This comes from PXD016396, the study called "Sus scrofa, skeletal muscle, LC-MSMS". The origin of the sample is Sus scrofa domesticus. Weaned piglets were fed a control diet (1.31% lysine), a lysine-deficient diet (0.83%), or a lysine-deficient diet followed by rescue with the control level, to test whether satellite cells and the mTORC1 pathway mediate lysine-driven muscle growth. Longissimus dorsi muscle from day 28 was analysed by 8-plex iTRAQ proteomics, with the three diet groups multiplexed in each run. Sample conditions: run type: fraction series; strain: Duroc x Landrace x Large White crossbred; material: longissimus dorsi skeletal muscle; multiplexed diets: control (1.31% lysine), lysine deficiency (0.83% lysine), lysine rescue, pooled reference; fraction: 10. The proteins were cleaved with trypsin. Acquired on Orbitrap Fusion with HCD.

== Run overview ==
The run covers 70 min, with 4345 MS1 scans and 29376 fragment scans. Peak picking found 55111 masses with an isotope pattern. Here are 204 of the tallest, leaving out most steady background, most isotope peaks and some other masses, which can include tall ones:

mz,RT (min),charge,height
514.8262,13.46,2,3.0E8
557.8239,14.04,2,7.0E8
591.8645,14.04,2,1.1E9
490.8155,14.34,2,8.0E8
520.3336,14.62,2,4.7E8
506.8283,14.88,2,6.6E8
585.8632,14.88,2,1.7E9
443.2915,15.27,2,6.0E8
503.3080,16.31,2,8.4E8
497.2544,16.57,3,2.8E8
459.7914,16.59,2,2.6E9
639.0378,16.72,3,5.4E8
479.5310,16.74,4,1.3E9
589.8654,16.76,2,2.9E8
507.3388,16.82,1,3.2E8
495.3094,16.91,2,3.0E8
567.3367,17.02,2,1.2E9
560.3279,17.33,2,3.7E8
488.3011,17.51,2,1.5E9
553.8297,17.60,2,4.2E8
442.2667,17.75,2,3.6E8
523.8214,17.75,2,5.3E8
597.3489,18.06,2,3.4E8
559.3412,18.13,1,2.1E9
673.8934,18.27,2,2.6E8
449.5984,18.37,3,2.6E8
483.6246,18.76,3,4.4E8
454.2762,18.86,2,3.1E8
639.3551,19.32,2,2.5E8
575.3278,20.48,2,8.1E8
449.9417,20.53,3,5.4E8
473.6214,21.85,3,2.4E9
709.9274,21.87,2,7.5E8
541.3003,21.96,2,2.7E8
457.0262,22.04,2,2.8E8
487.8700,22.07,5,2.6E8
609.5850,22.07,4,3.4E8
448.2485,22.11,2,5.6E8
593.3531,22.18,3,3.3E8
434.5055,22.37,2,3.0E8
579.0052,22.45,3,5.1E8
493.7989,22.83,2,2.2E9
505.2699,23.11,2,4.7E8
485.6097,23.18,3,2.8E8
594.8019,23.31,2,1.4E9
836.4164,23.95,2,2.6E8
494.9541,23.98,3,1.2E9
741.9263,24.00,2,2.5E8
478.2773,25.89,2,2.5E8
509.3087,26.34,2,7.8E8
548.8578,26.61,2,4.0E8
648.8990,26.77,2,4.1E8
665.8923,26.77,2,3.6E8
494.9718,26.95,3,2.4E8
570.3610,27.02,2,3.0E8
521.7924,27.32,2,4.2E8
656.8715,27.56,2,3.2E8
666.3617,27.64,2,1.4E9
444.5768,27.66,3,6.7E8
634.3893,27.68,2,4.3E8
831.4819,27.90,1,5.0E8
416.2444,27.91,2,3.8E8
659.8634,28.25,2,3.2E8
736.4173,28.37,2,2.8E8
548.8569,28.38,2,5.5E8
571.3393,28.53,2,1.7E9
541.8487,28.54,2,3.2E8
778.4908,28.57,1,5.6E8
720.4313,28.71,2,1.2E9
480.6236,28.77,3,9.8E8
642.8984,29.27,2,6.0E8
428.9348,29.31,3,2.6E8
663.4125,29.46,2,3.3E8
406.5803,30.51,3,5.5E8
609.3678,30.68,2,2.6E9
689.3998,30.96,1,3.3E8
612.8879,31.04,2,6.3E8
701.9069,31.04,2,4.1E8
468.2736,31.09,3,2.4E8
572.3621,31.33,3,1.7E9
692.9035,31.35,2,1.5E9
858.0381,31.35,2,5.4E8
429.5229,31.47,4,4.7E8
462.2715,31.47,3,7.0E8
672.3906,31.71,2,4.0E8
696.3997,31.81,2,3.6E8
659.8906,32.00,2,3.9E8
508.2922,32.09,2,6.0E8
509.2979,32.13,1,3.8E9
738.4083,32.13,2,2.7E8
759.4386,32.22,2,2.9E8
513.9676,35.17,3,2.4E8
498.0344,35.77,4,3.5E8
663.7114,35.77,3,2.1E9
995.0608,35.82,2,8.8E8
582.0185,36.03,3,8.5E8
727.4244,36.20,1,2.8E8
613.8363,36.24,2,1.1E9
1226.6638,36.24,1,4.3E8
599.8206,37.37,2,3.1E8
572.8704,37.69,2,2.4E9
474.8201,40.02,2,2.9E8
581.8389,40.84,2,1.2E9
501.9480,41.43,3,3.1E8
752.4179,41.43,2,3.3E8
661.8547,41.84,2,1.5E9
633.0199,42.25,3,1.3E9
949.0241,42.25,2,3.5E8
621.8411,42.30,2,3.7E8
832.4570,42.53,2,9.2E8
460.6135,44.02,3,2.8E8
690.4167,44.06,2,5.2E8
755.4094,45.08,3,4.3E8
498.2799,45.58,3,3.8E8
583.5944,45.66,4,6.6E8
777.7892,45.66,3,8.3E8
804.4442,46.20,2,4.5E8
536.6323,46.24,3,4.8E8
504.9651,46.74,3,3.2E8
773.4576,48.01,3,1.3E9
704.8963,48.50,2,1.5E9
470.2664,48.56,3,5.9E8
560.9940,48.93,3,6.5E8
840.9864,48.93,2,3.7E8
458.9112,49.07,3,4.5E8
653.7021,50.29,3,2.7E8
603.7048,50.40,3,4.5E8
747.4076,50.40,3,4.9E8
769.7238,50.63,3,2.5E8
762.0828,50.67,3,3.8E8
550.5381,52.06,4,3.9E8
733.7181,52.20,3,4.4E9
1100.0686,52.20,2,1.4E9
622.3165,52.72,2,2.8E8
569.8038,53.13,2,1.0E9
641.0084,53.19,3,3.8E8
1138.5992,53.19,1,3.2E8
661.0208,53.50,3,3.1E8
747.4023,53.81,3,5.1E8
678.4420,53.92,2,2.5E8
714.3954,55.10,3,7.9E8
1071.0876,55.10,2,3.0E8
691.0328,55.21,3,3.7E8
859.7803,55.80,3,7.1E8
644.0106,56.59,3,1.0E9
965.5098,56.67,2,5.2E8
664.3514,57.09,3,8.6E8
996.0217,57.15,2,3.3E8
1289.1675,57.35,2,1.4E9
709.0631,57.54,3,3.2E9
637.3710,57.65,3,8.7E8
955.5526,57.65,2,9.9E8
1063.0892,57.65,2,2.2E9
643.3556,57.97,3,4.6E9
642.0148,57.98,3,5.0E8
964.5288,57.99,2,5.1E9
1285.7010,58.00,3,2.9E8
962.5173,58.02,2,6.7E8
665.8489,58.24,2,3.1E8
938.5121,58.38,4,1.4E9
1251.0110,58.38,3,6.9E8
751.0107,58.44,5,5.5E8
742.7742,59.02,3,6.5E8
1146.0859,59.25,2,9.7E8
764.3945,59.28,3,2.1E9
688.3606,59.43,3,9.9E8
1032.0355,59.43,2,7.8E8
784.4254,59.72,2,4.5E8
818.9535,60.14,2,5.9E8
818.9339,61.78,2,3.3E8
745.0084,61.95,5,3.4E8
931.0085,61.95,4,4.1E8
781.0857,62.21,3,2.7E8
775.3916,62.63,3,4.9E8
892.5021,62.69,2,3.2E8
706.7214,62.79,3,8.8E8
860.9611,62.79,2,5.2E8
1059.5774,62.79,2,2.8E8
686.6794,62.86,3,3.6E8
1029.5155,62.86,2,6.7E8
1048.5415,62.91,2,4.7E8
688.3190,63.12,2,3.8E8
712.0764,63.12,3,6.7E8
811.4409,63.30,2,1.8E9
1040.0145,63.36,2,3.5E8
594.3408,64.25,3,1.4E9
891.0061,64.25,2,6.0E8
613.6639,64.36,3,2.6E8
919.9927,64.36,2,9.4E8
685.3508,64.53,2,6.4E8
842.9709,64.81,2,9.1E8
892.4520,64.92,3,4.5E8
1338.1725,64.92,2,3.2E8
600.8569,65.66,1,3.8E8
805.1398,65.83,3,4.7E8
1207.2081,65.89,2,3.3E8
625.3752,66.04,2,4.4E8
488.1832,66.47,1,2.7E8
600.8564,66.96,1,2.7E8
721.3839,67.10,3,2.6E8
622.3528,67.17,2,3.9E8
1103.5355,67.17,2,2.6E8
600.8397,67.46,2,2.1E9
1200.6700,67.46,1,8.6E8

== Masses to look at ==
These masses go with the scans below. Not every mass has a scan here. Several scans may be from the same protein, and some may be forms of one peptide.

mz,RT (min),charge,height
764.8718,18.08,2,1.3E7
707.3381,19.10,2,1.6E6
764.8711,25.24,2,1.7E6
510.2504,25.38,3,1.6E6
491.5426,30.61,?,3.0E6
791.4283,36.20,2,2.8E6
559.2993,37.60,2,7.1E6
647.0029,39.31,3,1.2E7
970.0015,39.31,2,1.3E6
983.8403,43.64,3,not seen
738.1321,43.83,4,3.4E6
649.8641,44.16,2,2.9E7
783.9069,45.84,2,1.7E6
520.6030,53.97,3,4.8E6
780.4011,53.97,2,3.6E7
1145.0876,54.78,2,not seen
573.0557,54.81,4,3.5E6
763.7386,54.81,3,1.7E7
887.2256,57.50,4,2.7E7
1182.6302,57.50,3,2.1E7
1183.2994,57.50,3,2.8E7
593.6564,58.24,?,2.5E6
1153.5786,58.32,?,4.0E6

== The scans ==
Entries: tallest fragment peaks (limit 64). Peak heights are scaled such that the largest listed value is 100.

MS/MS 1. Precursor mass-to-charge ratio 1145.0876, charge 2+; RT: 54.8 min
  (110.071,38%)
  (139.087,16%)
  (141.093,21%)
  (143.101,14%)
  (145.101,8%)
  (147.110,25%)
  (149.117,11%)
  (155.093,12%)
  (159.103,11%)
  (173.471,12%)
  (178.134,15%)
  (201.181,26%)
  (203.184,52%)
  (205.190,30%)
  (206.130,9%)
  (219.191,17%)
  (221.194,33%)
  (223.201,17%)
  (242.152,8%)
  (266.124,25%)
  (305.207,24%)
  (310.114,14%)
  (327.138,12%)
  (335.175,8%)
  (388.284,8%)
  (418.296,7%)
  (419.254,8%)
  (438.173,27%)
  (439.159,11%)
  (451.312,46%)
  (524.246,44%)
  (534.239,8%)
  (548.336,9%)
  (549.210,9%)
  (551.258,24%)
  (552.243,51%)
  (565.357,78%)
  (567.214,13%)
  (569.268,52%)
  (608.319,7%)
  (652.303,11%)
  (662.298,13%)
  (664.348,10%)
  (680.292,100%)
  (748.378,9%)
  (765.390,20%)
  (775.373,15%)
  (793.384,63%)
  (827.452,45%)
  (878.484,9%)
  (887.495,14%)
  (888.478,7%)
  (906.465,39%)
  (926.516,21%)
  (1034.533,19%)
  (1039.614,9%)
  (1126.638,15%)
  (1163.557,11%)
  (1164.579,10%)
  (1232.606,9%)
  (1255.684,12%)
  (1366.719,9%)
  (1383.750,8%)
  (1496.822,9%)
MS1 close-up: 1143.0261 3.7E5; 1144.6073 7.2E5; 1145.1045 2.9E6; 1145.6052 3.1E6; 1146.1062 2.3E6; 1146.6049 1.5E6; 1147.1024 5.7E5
What each peak is: 451.31 [y1 +K[iTRAQ8plex]]; 565.36 [y2 +N]; 827.45 [y4 +FD]; 926.52 [y5 +V]; 1039.61 [y6 +L]; 1126.64 [y7 +S]; 1255.68 [y8 +E]; 1383.75 [y9 +Q]; 1496.82 [y10 +L]; 552.24 [b5]; 680.29 [b6 +Q]; 793.38 [b7 +L]; 906.47 [b8 +L]; 1034.53 [b9 +Q]; 1163.56 [b10 +E]; 548.34 [y2-NH3]; 1366.72 [y9-NH3]; 534.24 [b5-H2O]; 662.30 [b6-H2O]; 775.37 [b7-H2O]; 1232.61 [b11-H2O]; 524.25 [a5]; 652.30 [a6]; 765.39 [a7]; 266.12 [int(HQ)]; 310.11 [int(GDH)]; 438.17 [int(GDHQ)]; 439.16 [int(EGDH)]; 110.07 [immonium H]
Peptide call: LEGDHQLLQESLVFDNK[iTRAQ8plex] 90%
From: Actinin alpha 3 (ACTN3, A0A5G2QU26)

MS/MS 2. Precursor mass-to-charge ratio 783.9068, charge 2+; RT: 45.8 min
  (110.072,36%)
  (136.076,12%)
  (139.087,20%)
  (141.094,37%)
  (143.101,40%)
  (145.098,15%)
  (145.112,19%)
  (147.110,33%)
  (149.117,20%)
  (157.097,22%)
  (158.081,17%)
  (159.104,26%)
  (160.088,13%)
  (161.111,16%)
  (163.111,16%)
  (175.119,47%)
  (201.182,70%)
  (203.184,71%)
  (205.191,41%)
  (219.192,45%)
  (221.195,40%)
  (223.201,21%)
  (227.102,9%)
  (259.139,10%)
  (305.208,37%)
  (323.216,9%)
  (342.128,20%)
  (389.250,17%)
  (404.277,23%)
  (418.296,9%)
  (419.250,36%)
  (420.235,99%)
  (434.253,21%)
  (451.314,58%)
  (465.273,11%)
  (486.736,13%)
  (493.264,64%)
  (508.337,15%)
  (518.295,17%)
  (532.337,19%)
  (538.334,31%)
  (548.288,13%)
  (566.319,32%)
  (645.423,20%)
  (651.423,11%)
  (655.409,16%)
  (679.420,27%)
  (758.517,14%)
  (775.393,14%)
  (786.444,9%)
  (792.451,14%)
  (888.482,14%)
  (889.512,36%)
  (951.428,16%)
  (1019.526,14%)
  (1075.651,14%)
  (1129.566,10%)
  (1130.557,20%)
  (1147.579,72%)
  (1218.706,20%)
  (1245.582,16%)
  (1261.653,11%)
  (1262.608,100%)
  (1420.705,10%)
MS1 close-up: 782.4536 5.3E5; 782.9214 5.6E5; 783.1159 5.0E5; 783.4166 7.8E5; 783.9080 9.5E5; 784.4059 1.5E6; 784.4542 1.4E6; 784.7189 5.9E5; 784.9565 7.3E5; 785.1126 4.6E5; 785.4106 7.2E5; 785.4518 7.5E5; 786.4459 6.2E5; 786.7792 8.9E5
What each peak is: 175.12 [y1 +R]; 389.25 [y3 +LT]; 518.30 [y4 +E]; 775.39 [y6 +QE]; 888.48 [y7 +L]; 1019.53 [y8 +M]; 1147.58 [y9 +Q]; 420.24 [b1 +[iTRAQ8plex]-D]; 548.29 [b2 +Q]; 259.14 [y2-NH3]; 1129.57 [y9-H2O]; 1130.56 [y9-NH3]
Peptide call: [iTRAQ8plex]-DQMLQEELTR 99%
From: Actinin alpha 3 (ACTN3, A0A5G2QU26)

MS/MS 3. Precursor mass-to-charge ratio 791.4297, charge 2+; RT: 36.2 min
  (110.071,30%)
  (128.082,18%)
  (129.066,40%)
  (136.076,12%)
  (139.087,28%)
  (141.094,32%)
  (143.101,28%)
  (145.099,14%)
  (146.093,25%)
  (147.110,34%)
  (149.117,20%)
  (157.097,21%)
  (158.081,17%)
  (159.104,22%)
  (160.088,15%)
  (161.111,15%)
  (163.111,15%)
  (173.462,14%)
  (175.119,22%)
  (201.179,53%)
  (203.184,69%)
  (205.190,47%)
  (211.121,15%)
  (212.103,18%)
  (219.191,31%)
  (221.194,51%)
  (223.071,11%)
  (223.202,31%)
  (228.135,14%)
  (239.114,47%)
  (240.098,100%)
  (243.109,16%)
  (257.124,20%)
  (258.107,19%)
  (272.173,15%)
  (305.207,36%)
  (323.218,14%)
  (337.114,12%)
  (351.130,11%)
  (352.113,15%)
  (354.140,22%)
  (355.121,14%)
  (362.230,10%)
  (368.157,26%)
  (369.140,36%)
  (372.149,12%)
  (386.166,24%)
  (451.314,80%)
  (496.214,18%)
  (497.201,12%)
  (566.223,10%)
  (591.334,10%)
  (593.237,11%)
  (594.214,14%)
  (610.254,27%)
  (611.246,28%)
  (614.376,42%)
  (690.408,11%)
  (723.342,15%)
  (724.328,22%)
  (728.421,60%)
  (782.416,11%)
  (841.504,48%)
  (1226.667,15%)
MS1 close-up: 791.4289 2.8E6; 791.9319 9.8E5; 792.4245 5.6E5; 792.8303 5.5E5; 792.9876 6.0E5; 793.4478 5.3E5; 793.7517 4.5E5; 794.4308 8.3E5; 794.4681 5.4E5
What each peak is: 451.31 [y1 +K[iTRAQ8plex]]; 614.38 [y2 +Y]; 728.42 [y3 +N]; 841.50 [y4 +I]; 257.12 [b2 +QQ]; 386.17 [b3 +E]; 239.11 [b2-H2O]; 240.10 [b2-NH3]; 368.16 [b3-H2O]; 369.14 [b3-NH3]; 496.21 [b4-H2O]; 497.20 [b4-NH3]; 610.25 [b5-H2O]; 611.25 [b5-NH3]; 723.34 [b6-H2O]; 724.33 [b6-NH3]; 782.42 [prec-H2O²⁺]; 354.14 [int(EQN-H2O)]; 372.15 [int(EQN)]; 136.08 [immonium Y]
Peptide call: QQEQNIINYK[iTRAQ8plex] 99%
From: Actinin alpha 3 (ACTN3, A0A5G2QU26)

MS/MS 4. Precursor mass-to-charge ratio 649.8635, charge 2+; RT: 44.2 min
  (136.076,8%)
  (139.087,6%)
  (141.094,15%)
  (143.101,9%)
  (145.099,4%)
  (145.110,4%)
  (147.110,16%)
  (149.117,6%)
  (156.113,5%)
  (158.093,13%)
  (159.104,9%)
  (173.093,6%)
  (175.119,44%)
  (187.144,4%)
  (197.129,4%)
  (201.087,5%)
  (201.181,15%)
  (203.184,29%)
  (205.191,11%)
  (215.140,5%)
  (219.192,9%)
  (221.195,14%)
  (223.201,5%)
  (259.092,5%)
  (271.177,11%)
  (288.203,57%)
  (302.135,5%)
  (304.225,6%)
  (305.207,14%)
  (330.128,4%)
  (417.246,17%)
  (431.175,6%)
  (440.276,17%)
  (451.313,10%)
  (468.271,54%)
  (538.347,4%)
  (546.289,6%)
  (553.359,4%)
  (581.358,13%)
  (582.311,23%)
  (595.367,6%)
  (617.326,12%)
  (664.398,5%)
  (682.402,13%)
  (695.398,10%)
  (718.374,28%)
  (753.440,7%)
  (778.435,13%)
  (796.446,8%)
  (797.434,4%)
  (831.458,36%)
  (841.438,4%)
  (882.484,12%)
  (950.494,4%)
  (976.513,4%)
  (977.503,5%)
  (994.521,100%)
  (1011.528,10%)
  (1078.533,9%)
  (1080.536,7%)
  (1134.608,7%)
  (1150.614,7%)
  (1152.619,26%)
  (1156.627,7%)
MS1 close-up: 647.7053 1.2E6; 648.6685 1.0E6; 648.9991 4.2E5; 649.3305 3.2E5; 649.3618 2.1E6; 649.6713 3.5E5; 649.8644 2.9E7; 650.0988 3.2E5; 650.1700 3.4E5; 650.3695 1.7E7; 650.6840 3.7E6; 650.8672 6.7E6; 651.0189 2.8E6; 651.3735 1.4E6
What each peak is: 175.12 [y1 +R]; 288.20 [y2 +L]; 417.25 [y3 +E]; 546.29 [y4 +E]; 617.33 [y5 +A]; 718.37 [y6 +T]; 831.46 [y7 +I]; 468.27 [b1 +[iTRAQ8plex]-Y]; 581.36 [b2 +I]; 682.40 [b3 +T]; 753.44 [b4 +A]; 882.48 [b5 +E]; 1011.53 [b6 +E]; 158.09 [y1-NH3]; 271.18 [y2-NH3]; 664.40 [b3-H2O]; 145.10 [int(TA-CO)]; 173.09 [int(TA)]; 187.14 [int(IT-CO)]; 197.13 [int(IT-H2O)]; 201.09 [int(AE)]; 215.14 [int(IT)]; 259.09 [int(EE)]; 302.14 [int(TAE)]; 330.13 [int(AEE)]; 431.18 [int(TAEE)]; 136.08 [immonium Y]
Peptide call: [iTRAQ8plex]-YITAEELR 99%
From: Actinin alpha 3 (ACTN3, A0A5G2QU26)

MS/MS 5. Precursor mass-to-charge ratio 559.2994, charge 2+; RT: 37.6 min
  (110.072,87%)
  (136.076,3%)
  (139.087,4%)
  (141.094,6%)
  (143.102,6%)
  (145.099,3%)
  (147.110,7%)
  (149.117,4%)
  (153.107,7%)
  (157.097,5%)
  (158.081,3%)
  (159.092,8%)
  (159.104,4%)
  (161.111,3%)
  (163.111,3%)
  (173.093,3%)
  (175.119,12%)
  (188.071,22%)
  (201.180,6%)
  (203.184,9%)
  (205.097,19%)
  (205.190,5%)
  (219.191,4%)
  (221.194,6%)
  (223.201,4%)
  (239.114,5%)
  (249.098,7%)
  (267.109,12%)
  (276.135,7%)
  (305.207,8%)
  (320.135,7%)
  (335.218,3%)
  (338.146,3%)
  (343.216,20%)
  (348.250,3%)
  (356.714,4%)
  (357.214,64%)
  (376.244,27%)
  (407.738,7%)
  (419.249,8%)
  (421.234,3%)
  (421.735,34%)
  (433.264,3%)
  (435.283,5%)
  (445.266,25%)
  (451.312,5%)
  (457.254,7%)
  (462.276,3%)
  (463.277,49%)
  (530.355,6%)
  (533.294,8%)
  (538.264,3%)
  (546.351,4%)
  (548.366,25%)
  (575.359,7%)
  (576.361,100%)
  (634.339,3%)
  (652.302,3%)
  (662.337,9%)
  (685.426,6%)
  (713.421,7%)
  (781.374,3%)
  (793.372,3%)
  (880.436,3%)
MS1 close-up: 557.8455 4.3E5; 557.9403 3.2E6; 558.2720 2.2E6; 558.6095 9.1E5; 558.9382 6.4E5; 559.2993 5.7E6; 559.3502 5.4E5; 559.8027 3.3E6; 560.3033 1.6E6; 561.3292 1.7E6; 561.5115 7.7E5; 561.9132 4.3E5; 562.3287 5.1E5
What each peak is: 205.10 [y1 +W]; 276.14 [y2 +A]; 376.24 [b1 +[iTRAQ8plex]-A]; 463.28 [b2 +S]; 576.36 [b3 +L]; 713.42 [b4 +H]; 357.21 [b4²⁺]; 421.74 [b5²⁺ +E]; 457.25 [b6²⁺ +A]; 445.27 [b2-H2O]; 348.25 [a1]; 435.28 [a2]; 548.37 [a3]; 685.43 [a4]; 239.11 [int(HE-CO)]; 249.10 [int(HE-H2O)]; 267.11 [int(HE)]; 320.14 [int(HEA-H2O)]; 338.15 [int(HEA)]; 110.07 [immonium H]; 159.09 [immonium W]
Peptide call: [iTRAQ8plex]-ASLHEAW 70%; else [iTRAQ8plex]-ASIHEAW 20%
From: Actinin alpha 3 (ACTN3, A0A5G2QU26)

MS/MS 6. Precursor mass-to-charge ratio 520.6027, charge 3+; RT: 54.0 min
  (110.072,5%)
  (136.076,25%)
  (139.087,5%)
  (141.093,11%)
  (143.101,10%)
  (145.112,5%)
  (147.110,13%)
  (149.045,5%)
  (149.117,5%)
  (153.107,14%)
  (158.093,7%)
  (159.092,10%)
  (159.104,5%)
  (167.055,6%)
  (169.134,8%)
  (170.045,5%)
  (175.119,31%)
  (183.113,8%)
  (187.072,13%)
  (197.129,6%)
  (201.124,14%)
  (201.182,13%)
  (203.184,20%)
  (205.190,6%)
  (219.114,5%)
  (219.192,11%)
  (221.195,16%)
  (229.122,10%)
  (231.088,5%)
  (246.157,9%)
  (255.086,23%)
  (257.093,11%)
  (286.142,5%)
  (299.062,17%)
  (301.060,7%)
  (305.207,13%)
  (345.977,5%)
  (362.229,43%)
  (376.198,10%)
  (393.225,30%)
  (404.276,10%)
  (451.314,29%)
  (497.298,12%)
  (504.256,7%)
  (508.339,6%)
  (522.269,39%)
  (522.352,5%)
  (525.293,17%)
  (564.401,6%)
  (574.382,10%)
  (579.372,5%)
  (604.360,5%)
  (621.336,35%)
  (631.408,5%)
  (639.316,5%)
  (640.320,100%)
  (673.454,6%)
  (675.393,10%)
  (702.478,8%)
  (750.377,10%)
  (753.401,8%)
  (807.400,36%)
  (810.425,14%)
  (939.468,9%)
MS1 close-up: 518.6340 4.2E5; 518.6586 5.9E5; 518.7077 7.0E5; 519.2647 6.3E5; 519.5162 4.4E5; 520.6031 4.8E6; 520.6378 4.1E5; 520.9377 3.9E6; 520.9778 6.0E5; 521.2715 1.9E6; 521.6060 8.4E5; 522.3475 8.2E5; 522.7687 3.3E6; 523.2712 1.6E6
What each peak is: 175.12 [y1 +R]; 246.16 [y2 +A]; 393.23 [y3 +F]; 522.27 [y4 +E]; 621.34 [y5 +V]; 750.38 [y6 +E]; 807.40 [y7 +G]; 362.23 [b1 +[iTRAQ8plex]-G]; 525.29 [b2 +Y]; 640.32 [b3 +D]; 753.40 [b4 +L]; 810.43 [b5 +G]; 939.47 [b6 +E]; 158.09 [y1-NH3]; 376.20 [y3-NH3]; 504.26 [y4-H2O]; 497.30 [a2]; 187.07 [int(GE)]; 219.11 [int(FA)]; 286.14 [int(DLG)]; 136.08 [immonium Y]
Peptide call: [iTRAQ8plex]-GYDLGEVEFAR 99%
From: Actinin alpha 3 (ACTN3, A0A5G2QU26)

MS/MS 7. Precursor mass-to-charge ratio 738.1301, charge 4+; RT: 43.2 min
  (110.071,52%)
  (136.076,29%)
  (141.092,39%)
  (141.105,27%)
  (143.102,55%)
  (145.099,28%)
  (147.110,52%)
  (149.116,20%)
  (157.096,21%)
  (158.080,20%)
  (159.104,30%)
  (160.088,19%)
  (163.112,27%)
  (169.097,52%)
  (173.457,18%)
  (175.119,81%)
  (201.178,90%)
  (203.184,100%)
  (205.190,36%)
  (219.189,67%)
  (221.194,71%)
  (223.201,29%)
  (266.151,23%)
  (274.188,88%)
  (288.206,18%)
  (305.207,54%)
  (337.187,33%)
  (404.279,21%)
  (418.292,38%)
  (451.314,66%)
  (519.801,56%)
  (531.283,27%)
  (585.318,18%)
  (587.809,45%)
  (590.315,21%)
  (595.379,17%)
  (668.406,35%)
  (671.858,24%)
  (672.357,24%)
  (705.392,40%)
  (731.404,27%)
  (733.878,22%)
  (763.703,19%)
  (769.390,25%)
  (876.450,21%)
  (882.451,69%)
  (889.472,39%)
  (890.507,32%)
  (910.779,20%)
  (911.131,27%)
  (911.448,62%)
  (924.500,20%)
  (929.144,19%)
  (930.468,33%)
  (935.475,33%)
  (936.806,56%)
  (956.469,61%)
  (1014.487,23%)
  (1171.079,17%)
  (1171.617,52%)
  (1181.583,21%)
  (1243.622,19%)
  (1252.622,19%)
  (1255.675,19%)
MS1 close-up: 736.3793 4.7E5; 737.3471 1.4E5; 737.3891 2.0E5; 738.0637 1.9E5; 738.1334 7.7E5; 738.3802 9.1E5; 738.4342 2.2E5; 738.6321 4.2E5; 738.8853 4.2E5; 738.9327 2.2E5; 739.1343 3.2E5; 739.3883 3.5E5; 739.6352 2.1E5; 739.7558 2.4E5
What each peak is: 175.12 [y1 +R]; 274.19 [y2 +V]; 531.28 [y4 +QE]; 266.15 [y4²⁺]; 731.40 [y6 +SL]; 889.47 [y8 +SA]; 1181.58 [y10 +YE]; 956.47 [y16²⁺]; 519.80 [b4²⁺]; 585.32 [b5²⁺ +M]; 590.32 [b10³⁺]; 769.39 [b15³⁺]; 876.45 [b10-NH3²⁺]; 733.88 [prec-NH3⁴⁺]; 136.08 [immonium Y]
Peptide call: [iTRAQ8plex]-GK[iTRAQ8plex]EDMLSQRDYESASLQEVR 90%
From: Actinin alpha 3 (ACTN3, A0A5G2QU26)

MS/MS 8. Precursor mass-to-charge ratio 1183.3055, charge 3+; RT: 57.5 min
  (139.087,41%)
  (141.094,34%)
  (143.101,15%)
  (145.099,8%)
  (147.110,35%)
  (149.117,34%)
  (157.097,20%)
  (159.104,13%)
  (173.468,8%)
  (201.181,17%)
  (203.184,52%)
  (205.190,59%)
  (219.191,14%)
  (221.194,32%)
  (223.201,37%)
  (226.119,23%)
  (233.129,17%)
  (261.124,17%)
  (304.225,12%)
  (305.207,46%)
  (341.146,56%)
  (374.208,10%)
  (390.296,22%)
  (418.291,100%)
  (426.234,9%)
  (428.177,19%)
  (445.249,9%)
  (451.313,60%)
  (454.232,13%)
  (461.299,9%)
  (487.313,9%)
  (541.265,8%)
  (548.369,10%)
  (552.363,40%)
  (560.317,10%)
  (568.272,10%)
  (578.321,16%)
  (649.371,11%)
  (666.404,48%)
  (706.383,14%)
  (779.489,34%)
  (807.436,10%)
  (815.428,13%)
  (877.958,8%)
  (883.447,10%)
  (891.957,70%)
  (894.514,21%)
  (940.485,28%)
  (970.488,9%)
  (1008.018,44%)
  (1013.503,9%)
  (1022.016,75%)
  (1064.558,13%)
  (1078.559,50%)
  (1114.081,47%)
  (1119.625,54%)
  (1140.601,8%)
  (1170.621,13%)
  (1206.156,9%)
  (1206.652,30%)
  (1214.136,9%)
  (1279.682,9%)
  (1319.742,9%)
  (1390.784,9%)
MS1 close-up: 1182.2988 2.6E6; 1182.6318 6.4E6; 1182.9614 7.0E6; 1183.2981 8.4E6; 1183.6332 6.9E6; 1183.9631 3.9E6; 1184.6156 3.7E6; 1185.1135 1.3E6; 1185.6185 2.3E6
What each peak is: 451.31 [y1 +K[iTRAQ8plex]]; 552.36 [y2 +T]; 666.40 [y3 +N]; 779.49 [y4 +I]; 894.51 [y5 +D]; 1119.63 [y7 +PQ]; 560.32 [y7²⁺]; 1206.65 [y8 +S]; 1319.74 [y9 +L]; 1390.78 [y10 +A]; 418.29 [b1 +[iTRAQ8plex]-I]; 578.32 [b2 +C[Carbamidomethyl]]; 706.38 [b3 +Q]; 807.44 [b4 +T]; 970.49 [b5 +Y]; 1140.60 [b7 +GL]; 891.96 [b13²⁺]; 940.49 [b14²⁺ +P]; 1022.02 [b15²⁺ +Y]; 1078.56 [b16²⁺ +I]; 1114.08 [b17²⁺ +A]; 1170.62 [b18²⁺ +L]; 1214.14 [b19²⁺ +S]; 649.37 [y3-NH3]; 1279.68 [b8-NH3]; 883.45 [b13-NH3²⁺]; 1013.50 [b15-NH3²⁺]; 390.30 [a1]; 226.12 [int(PQ)]; 233.13 [int(PY-CO)]; 261.12 [int(PY)]; 341.15 [int(PQD)]; 374.21 [int(PYI)]; 426.23 [int(LSPQ)]; 428.18 [int(SPQD)]; 568.27 [int(PQDIN)]
Peptide call: [iTRAQ8plex]-IC[Carbamidomethyl]QTYGLRPSSTNPYIALSPQDINTK[iTRAQ8plex] picked at isotope +2 99%
From: Actinin alpha 3 (ACTN3, A0A5G2QU26)

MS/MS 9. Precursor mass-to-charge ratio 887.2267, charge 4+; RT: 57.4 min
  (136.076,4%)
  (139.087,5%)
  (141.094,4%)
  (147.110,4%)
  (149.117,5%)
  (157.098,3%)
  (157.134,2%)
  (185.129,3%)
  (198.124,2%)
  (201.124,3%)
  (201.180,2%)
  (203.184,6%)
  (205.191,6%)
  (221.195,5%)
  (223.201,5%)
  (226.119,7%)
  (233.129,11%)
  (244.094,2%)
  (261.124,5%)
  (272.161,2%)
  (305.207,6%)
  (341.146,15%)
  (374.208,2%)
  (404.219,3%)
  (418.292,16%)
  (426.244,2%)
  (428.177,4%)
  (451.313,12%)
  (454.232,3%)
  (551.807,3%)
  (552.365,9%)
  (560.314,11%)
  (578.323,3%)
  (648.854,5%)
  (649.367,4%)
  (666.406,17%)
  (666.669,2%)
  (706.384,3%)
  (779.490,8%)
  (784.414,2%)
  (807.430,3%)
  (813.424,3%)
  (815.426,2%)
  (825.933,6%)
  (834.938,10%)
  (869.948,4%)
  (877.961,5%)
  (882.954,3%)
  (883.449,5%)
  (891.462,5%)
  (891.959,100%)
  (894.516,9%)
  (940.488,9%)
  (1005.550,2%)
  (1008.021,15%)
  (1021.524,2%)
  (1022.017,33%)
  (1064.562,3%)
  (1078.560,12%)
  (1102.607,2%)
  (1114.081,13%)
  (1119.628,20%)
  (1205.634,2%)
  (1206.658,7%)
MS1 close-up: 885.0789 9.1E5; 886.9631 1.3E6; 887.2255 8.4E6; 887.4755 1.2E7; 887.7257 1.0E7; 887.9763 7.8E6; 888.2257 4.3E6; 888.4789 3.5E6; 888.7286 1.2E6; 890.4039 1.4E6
What each peak is: 451.31 [y1 +K[iTRAQ8plex]]; 552.37 [y2 +T]; 666.41 [y3 +N]; 779.49 [y4 +I]; 894.52 [y5 +D]; 1119.63 [y7 +PQ]; 560.31 [y7²⁺]; 1206.66 [y8 +S]; 418.29 [b1 +[iTRAQ8plex]-I]; 578.32 [b2 +C[Carbamidomethyl]]; 706.38 [b3 +Q]; 807.43 [b4 +T]; 648.85 [b8²⁺]; 784.41 [b11²⁺ +PSS]; 834.94 [b12²⁺ +T]; 891.96 [b13²⁺ +N]; 940.49 [b14²⁺ +P]; 1022.02 [b15²⁺ +Y]; 1078.56 [b16²⁺ +I]; 1114.08 [b17²⁺ +A]; 1005.55 [y6-NH3]; 1102.61 [y7-NH3]; 551.81 [y7-NH3²⁺]; 825.93 [b12-H2O²⁺]; 883.45 [b13-NH3²⁺]; 1205.63 [b19-NH3²⁺]; 882.95 [prec-NH3⁴⁺]; 157.13 [int(IA-CO)]; 185.13 [int(IA)]; 198.12 [int(PQ-CO)]; 201.12 [int(LS)]; 226.12 [int(PQ)]; 233.13 [int(PY-CO)]; 244.09 [int(QD)]; 261.12 [int(PY)]; 272.16 [int(ALS)]; 341.15 [int(PQD)]; 374.21 [int(PYI)]; 428.18 [int(SPQD)]; 136.08 [immonium Y]
Peptide call: [iTRAQ8plex]-IC[Carbamidomethyl]QTYGLRPSSTNPYIALSPQDINTK[iTRAQ8plex] 99%
From: Actinin alpha 3 (ACTN3, A0A5G2QU26)

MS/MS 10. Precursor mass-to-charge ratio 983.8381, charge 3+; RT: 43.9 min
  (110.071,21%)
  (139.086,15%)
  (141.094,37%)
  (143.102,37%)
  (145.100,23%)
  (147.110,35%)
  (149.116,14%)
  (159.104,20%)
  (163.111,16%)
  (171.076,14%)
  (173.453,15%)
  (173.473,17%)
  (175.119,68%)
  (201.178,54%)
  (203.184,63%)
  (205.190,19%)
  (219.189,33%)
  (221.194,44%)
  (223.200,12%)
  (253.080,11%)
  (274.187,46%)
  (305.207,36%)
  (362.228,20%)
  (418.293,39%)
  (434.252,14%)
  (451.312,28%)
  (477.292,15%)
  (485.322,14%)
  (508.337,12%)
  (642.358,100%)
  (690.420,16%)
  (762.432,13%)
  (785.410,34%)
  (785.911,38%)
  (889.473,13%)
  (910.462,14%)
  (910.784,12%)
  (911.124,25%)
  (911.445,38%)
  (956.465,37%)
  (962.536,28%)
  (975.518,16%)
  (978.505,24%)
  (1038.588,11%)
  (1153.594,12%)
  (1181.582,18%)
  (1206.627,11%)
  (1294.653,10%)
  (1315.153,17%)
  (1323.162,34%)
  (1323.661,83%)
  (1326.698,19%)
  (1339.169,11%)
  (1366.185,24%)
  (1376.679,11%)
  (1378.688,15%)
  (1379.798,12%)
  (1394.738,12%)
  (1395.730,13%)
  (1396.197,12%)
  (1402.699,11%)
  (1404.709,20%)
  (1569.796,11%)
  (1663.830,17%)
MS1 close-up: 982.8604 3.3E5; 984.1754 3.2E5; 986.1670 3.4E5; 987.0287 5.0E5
The same neutral mass as scan 7, at another charge. The peaks in common include scan 7's y1, y2, y8, y10 and y16²⁺.
What each peak is: 175.12 [y1 +R]; 274.19 [y2 +V]; 889.47 [y8]; 1181.58 [y10 +YE]; 956.47 [y16²⁺]; 1294.65 [y19²⁺ +K[iTRAQ8plex]ED]; 785.41 [y7-NH3]
Peptide call: [iTRAQ8plex]-GK[iTRAQ8plex]EDMLSQRDYESASLQEVR 90%
From: Actinin alpha 3 (ACTN3, A0A5G2QU26)

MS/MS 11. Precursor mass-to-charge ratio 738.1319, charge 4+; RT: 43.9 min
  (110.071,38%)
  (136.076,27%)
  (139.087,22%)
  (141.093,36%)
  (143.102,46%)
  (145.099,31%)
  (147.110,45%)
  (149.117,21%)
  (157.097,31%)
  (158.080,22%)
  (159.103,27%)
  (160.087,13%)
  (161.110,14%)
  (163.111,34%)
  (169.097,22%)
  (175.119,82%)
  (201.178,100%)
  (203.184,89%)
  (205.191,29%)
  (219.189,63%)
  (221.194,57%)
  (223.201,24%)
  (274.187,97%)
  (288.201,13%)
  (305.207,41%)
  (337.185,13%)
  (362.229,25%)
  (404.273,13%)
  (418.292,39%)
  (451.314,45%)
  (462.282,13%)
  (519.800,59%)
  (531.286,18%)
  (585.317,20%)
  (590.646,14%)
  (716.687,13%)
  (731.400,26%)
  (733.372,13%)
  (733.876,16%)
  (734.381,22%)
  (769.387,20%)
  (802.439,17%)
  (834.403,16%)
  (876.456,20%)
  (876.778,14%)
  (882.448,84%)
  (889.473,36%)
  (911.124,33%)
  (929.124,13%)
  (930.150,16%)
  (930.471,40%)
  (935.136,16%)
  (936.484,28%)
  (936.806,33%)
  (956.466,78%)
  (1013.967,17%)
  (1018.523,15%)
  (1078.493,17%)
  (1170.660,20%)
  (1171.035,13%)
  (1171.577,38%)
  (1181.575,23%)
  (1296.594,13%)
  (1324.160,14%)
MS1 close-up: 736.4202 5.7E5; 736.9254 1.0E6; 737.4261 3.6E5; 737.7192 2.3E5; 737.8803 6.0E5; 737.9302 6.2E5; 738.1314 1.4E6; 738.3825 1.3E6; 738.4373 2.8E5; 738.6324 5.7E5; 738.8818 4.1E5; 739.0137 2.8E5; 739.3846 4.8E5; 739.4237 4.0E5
The same neutral mass as scan 10, at another charge and at about the same time. Shared peaks include that scan's y1, y2, y8, y10 and y16²⁺.
What each peak is: 175.12 [y1 +R]; 274.19 [y2 +V]; 531.29 [y4 +QE]; 731.40 [y6 +SL]; 802.44 [y7 +A]; 889.47 [y8 +S]; 1018.52 [y9 +E]; 1181.58 [y10 +Y]; 1296.59 [y11 +D]; 834.40 [y14²⁺ +SQR]; 956.47 [y16²⁺ +ML]; 1013.97 [y17²⁺ +D]; 1078.49 [y18²⁺ +E]; 362.23 [b1 +[iTRAQ8plex]-G]; 519.80 [b4²⁺ +K[iTRAQ8plex]ED]; 585.32 [b5²⁺ +M]; 716.69 [b13³⁺]; 769.39 [b15³⁺ +AS]; 882.45 [y15-NH3²⁺]; 876.46 [b10-NH3²⁺]; 733.88 [prec-NH3⁴⁺]; 136.08 [immonium Y]
Peptide call: [iTRAQ8plex]-GK[iTRAQ8plex]EDMLSQRDYESASLQEVR 99%
From: Actinin alpha 3 (ACTN3, A0A5G2QU26)

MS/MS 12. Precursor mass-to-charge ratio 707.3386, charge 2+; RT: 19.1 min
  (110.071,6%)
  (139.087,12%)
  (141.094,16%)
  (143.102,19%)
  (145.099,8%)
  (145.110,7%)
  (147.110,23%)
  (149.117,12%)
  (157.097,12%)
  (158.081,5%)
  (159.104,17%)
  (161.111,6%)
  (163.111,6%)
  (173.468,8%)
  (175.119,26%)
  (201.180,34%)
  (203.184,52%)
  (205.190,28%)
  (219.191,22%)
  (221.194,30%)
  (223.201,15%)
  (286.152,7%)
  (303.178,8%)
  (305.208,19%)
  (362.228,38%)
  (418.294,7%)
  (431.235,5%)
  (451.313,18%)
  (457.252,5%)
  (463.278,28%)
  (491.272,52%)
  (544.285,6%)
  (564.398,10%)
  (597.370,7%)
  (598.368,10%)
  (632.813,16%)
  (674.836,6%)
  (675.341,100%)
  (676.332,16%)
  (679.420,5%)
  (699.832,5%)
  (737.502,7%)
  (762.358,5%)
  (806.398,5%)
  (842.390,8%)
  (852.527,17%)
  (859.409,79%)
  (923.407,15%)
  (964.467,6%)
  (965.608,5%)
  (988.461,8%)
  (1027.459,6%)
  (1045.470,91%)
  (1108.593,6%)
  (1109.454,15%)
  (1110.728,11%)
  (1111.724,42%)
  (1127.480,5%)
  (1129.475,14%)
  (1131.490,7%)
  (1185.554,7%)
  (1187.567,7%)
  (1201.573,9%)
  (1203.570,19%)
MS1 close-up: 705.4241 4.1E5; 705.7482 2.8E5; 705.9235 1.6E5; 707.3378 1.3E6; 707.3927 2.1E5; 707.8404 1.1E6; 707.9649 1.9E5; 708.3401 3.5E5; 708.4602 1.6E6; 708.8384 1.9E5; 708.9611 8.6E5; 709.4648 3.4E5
What each peak is: 175.12 [y1 +R]; 303.18 [y2 +Q]; 923.41 [y8]; 362.23 [b1 +[iTRAQ8plex]-G]; 491.27 [b2 +E]; 806.40 [b5 +PSM]; 964.47 [b7 +SA]; 286.15 [y2-NH3]; 457.25 [y4-CH4SO]; 544.29 [y5-CH4SO]; 762.36 [y7-CH4SO]; 859.41 [y8-CH4SO]; 463.28 [a2]; 675.34 [prec-CH4SO²⁺]
Peptide call: [iTRAQ8plex]-GEPSMSAM[Oxidation]QR 98%
From: Actinin alpha 3 (ACTN3, A0A5G2QU26)

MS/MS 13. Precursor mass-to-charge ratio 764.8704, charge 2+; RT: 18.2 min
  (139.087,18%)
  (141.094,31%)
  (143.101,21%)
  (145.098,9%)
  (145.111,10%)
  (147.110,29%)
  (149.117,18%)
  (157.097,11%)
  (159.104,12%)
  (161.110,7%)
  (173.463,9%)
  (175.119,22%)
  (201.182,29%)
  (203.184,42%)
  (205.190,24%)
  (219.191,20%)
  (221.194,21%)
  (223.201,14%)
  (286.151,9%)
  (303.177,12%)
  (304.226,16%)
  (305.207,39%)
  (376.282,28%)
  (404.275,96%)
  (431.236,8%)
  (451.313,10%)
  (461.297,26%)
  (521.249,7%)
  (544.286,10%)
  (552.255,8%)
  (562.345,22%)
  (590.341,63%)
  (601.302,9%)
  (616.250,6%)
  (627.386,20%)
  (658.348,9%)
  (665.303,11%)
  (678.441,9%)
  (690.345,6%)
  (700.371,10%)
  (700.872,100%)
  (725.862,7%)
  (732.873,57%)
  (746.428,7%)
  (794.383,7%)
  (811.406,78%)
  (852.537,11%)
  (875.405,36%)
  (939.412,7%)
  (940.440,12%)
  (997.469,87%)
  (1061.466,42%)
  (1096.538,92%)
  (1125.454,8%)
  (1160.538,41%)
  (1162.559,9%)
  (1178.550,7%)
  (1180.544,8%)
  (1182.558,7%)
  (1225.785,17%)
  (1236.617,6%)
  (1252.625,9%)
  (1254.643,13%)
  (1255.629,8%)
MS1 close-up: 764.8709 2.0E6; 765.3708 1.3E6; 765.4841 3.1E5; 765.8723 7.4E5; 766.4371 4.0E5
What each peak is: 175.12 [y1 +R]; 303.18 [y2 +Q]; 521.25 [y4 +AM[Oxidation]]; 939.41 [y8]; 1125.45 [y10 +GE]; 404.28 [b1 +[iTRAQ8plex]-V]; 461.30 [b2 +G]; 590.34 [b3 +E]; 286.15 [y2-NH3]; 875.41 [y8-CH4SO]; 1061.47 [y10-CH4SO]; 1162.56 [b9-CH4SO]; 376.28 [a1]; 562.35 [a3]; 732.87 [prec-CH4SO²⁺]
Peptide call: [iTRAQ8plex]-VGEPSM[Oxidation]SAM[Oxidation]QR 99%
From: Actinin alpha 3 (ACTN3, A0A5G2QU26)

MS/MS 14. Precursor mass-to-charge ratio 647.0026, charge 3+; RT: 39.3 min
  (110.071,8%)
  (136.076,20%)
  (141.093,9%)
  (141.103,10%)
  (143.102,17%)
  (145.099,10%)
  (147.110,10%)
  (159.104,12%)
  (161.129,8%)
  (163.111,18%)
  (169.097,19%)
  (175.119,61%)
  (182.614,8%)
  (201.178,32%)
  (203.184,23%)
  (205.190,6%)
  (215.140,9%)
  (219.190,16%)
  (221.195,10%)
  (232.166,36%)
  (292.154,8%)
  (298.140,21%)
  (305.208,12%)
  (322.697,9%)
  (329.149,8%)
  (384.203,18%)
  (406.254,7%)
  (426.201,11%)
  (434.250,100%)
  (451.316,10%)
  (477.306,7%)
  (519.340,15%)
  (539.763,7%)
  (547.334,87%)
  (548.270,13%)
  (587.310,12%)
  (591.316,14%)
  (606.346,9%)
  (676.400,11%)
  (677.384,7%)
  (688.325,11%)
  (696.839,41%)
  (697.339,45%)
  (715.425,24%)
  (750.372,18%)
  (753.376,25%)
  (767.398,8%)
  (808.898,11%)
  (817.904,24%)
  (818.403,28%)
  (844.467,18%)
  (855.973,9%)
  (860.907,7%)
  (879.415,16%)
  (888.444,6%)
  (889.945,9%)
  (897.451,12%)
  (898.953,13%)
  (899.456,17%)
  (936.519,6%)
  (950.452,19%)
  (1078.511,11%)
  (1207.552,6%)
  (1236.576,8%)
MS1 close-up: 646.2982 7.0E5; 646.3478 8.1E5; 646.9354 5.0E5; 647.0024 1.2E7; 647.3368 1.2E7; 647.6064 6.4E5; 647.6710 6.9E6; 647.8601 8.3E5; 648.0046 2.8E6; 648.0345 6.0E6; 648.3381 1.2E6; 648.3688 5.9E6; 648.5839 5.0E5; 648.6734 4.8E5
What each peak is: 175.12 [y1 +R]; 767.40 [y5]; 384.20 [y5²⁺]; 548.27 [y8²⁺ +QAE]; 696.84 [y11²⁺ +PAE]; 753.38 [y12²⁺ +L]; 434.25 [b1 +[iTRAQ8plex]-E]; 547.33 [b2 +L]; 715.43 [b4 +PA]; 844.47 [b5 +E]; 587.31 [y4-NH3]; 750.37 [y5-NH3]; 879.42 [y6-NH3]; 950.45 [y7-NH3]; 1078.51 [y8-NH3]; 539.76 [y8-NH3²⁺]; 1207.55 [y9-NH3]; 688.33 [y11-NH3²⁺]; 406.25 [a1]; 519.34 [a2]; 141.10 [int(PA-CO)]; 169.10 [int(PA)]; 298.14 [int(PAE)]; 136.08 [immonium Y]; 697.34 [y11²⁺+i]
Peptide call: [iTRAQ8plex]-ELPAEQAEYC[Carbamidomethyl]IRR 99%
From: Actinin alpha 3 (ACTN3, A0A5G2QU26)

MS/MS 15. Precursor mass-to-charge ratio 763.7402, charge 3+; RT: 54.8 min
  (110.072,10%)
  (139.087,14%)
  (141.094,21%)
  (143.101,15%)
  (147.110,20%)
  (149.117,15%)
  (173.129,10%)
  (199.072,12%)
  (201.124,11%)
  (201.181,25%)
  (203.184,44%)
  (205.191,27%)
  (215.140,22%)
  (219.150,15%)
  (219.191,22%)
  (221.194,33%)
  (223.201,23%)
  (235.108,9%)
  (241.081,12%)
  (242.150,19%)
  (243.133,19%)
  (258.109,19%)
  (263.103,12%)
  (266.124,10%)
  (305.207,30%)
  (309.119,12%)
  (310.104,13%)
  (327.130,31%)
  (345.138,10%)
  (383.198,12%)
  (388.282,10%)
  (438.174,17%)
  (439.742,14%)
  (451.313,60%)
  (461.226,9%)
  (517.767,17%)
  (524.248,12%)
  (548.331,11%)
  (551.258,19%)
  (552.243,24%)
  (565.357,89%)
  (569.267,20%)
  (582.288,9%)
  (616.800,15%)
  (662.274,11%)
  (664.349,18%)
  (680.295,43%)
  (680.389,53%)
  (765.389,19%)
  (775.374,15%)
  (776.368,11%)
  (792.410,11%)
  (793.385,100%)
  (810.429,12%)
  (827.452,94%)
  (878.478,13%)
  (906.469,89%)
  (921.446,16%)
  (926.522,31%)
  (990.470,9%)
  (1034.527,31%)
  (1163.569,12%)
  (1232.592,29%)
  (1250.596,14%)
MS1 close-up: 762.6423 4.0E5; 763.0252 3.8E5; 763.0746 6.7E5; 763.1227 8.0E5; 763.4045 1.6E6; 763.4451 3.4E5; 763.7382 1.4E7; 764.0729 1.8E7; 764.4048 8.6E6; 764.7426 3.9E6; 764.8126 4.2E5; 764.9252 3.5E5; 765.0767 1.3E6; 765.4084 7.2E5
Same neutral mass as scan 1, at another charge and at about the same time. Shared peaks include scan 1's b7, b8, b9, b10, y1, y2, y4 and y5.
What each peak is: 451.31 [y1 +K[iTRAQ8plex]]; 565.36 [y2 +N]; 680.39 [y3 +D]; 827.45 [y4 +F]; 926.52 [y5 +V]; 243.13 [b2 +LE]; 552.24 [b5 +GDH]; 680.30 [b6 +Q]; 793.39 [b7 +L]; 906.47 [b8 +L]; 1034.53 [b9 +Q]; 517.77 [b9²⁺]; 1163.57 [b10 +E]; 582.29 [b10²⁺]; 1250.60 [b11 +S]; 548.33 [y2-NH3]; 810.43 [y4-NH3]; 775.37 [b7-H2O]; 776.37 [b7-NH3]; 1232.59 [b11-H2O]; 616.80 [b11-H2O²⁺]; 215.14 [a2]; 524.25 [a5]; 765.39 [a7]; 878.48 [a8]; 173.13 [int(SL-CO)]; 201.12 [int(SL)]; 235.11 [int(FD-CO)]; 242.15 [int(QL)]; 258.11 [int(QE)]; 263.10 [int(FD)]; 266.12 [int(HQ)]; 327.13 [int(QES-H2O)]; 345.14 [int(QES)]; 438.17 [int(GDHQ)]; 110.07 [immonium H]
Peptide call: LEGDHQLLQESLVFDNK[iTRAQ8plex] 99%
From: Actinin alpha 3 (ACTN3, A0A5G2QU26)

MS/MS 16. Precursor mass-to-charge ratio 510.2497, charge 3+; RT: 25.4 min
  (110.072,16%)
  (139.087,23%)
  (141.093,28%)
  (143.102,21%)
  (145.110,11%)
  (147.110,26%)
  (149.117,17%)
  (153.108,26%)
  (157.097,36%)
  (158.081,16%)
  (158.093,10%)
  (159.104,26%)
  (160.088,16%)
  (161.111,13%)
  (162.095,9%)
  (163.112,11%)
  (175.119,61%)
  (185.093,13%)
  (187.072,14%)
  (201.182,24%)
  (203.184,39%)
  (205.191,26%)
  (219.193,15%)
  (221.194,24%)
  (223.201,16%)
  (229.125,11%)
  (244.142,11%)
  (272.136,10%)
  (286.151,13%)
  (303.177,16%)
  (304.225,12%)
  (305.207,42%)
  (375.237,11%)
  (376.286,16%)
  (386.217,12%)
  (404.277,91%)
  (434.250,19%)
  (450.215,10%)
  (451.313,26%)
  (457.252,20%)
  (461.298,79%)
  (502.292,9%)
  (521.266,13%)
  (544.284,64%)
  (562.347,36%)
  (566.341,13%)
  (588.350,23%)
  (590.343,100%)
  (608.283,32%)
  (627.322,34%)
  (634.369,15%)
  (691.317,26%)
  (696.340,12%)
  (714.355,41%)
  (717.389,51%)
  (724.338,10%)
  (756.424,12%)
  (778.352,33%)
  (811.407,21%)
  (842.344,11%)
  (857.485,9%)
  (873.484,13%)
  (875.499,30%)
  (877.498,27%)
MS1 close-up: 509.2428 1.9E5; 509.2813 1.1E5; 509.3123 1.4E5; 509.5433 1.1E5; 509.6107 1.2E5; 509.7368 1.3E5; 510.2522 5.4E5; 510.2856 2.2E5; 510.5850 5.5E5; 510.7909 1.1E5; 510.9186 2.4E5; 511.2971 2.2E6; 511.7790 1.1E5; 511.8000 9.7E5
Same neutral mass as scan 13, in a different charge state, but 7 min later. Recurring here: scan 13's b1, b2, b3, y1 and y2.
What each peak is: 175.12 [y1 +R]; 303.18 [y2 +Q]; 450.22 [y3 +M[Oxidation]]; 608.28 [y5 +SA]; 842.34 [y7 +SM[Oxidation]]; 404.28 [b1 +[iTRAQ8plex]-V]; 461.30 [b2 +G]; 590.34 [b3 +E]; 158.09 [y1-NH3]; 286.15 [y2-NH3]; 386.22 [y3-CH4SO]; 457.25 [y4-CH4SO]; 544.28 [y5-CH4SO]; 691.32 [y6-CH4SO]; 778.35 [y7-CH4SO]; 756.42 [b5-H2O]; 376.29 [a1]; 562.35 [a3]
Peptide call: [iTRAQ8plex]-VGEPSM[Oxidation]SAM[Oxidation]QR 99%
From: Actinin alpha 3 (ACTN3, A0A5G2QU26)

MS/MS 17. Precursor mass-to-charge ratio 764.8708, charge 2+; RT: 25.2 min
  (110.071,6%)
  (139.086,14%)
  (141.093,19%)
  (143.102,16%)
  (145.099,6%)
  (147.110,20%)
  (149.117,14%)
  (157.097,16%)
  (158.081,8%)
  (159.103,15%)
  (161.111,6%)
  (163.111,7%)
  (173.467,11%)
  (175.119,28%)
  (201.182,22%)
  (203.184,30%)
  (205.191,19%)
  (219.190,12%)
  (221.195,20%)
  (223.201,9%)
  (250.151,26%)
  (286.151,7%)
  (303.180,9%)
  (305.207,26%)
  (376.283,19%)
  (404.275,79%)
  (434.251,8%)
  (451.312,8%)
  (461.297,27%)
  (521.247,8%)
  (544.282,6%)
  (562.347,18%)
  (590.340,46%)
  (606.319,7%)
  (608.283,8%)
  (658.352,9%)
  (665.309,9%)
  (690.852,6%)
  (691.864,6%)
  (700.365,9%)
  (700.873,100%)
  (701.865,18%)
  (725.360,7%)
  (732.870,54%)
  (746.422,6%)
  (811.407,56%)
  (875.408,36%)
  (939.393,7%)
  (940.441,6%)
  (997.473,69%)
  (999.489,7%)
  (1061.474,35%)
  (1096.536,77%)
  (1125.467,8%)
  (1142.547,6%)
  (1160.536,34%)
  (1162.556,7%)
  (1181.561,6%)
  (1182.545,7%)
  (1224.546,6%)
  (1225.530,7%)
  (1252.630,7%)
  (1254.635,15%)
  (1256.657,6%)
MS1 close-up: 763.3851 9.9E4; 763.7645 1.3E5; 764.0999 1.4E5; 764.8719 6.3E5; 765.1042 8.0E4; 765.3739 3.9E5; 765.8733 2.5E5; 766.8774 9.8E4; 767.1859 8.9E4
The same neutral mass as scan 16, in a different charge state and at about the same time. Shared peaks include scan 16's b1, b2, b3, y1, y2 and y5.
What each peak is: 175.12 [y1 +R]; 303.18 [y2 +Q]; 521.25 [y4 +AM[Oxidation]]; 608.28 [y5 +S]; 939.39 [y8 +PSM[Oxidation]]; 1125.47 [y10 +GE]; 404.28 [b1 +[iTRAQ8plex]-V]; 461.30 [b2 +G]; 590.34 [b3 +E]; 286.15 [y2-NH3]; 544.28 [y5-CH4SO]; 376.28 [a1]; 562.35 [a3]; 732.87 [prec-CH4SO²⁺]
Peptide call: [iTRAQ8plex]-VGEPSM[Oxidation]SAM[Oxidation]QR 99%
From: Actinin alpha 3 (ACTN3, A0A5G2QU26)

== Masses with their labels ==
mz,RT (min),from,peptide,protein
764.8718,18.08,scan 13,[iTRAQ8plex]-VGEPSM[Oxidation]SAM[Oxidation]QR,ACTN3
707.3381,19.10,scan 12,[iTRAQ8plex]-GEPSMSAM[Oxidation]QR,ACTN3
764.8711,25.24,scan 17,[iTRAQ8plex]-VGEPSM[Oxidation]SAM[Oxidation]QR,ACTN3
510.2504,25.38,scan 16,[iTRAQ8plex]-VGEPSM[Oxidation]SAM[Oxidation]QR,ACTN3
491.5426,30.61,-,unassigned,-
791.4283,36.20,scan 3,QQEQNIINYK[iTRAQ8plex],ACTN3
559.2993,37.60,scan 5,[iTRAQ8plex]-ASLHEAW (I or L uncertain),ACTN3
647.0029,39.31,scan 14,[iTRAQ8plex]-ELPAEQAEYC[Carbamidomethyl]IRR,ACTN3
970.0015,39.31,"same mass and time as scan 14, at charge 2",[iTRAQ8plex]-ELPAEQAEYC[Carbamidomethyl]IRR,ACTN3
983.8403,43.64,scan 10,[iTRAQ8plex]-GK[iTRAQ8plex]EDMLSQRDYESASLQEVR,ACTN3
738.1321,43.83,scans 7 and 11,[iTRAQ8plex]-GK[iTRAQ8plex]EDMLSQRDYESASLQEVR,ACTN3
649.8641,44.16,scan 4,[iTRAQ8plex]-YITAEELR,ACTN3
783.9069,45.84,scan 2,[iTRAQ8plex]-DQMLQEELTR,ACTN3
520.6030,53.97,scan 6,[iTRAQ8plex]-GYDLGEVEFAR,ACTN3
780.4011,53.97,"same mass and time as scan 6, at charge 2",[iTRAQ8plex]-GYDLGEVEFAR,ACTN3
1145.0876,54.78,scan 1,LEGDHQLLQESLVFDNK[iTRAQ8plex],ACTN3
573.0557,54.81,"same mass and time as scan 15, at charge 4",LEGDHQLLQESLVFDNK[iTRAQ8plex],ACTN3
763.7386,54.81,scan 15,LEGDHQLLQESLVFDNK[iTRAQ8plex],ACTN3
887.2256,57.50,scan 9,[iTRAQ8plex]-IC[Carbamidomethyl]QTYGLRPSSTNPYIALSPQDINTK[iTRAQ8plex],ACTN3
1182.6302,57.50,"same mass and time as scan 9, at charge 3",[iTRAQ8plex]-IC[Carbamidomethyl]QTYGLRPSSTNPYIALSPQDINTK[iTRAQ8plex],ACTN3
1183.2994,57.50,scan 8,[iTRAQ8plex]-IC[Carbamidomethyl]QTYGLRPSSTNPYIALSPQDINTK[iTRAQ8plex] picked at isotope +2,ACTN3
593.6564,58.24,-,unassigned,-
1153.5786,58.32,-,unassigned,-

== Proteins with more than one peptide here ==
- Scans 1, 2, 3, 4, 5, 6, 7, 8, 9, 10, 11, 12, 13, 14, 15, 16 and 17: 11 peptides of Actinin alpha 3 (ACTN3, A0A5G2QU26). These scans cover residues 318-328, 420-426, 429-448, 595-620, 632-641, 690-699, 705-721, 825-835, 883-890 and 892-904 of its 933 residues.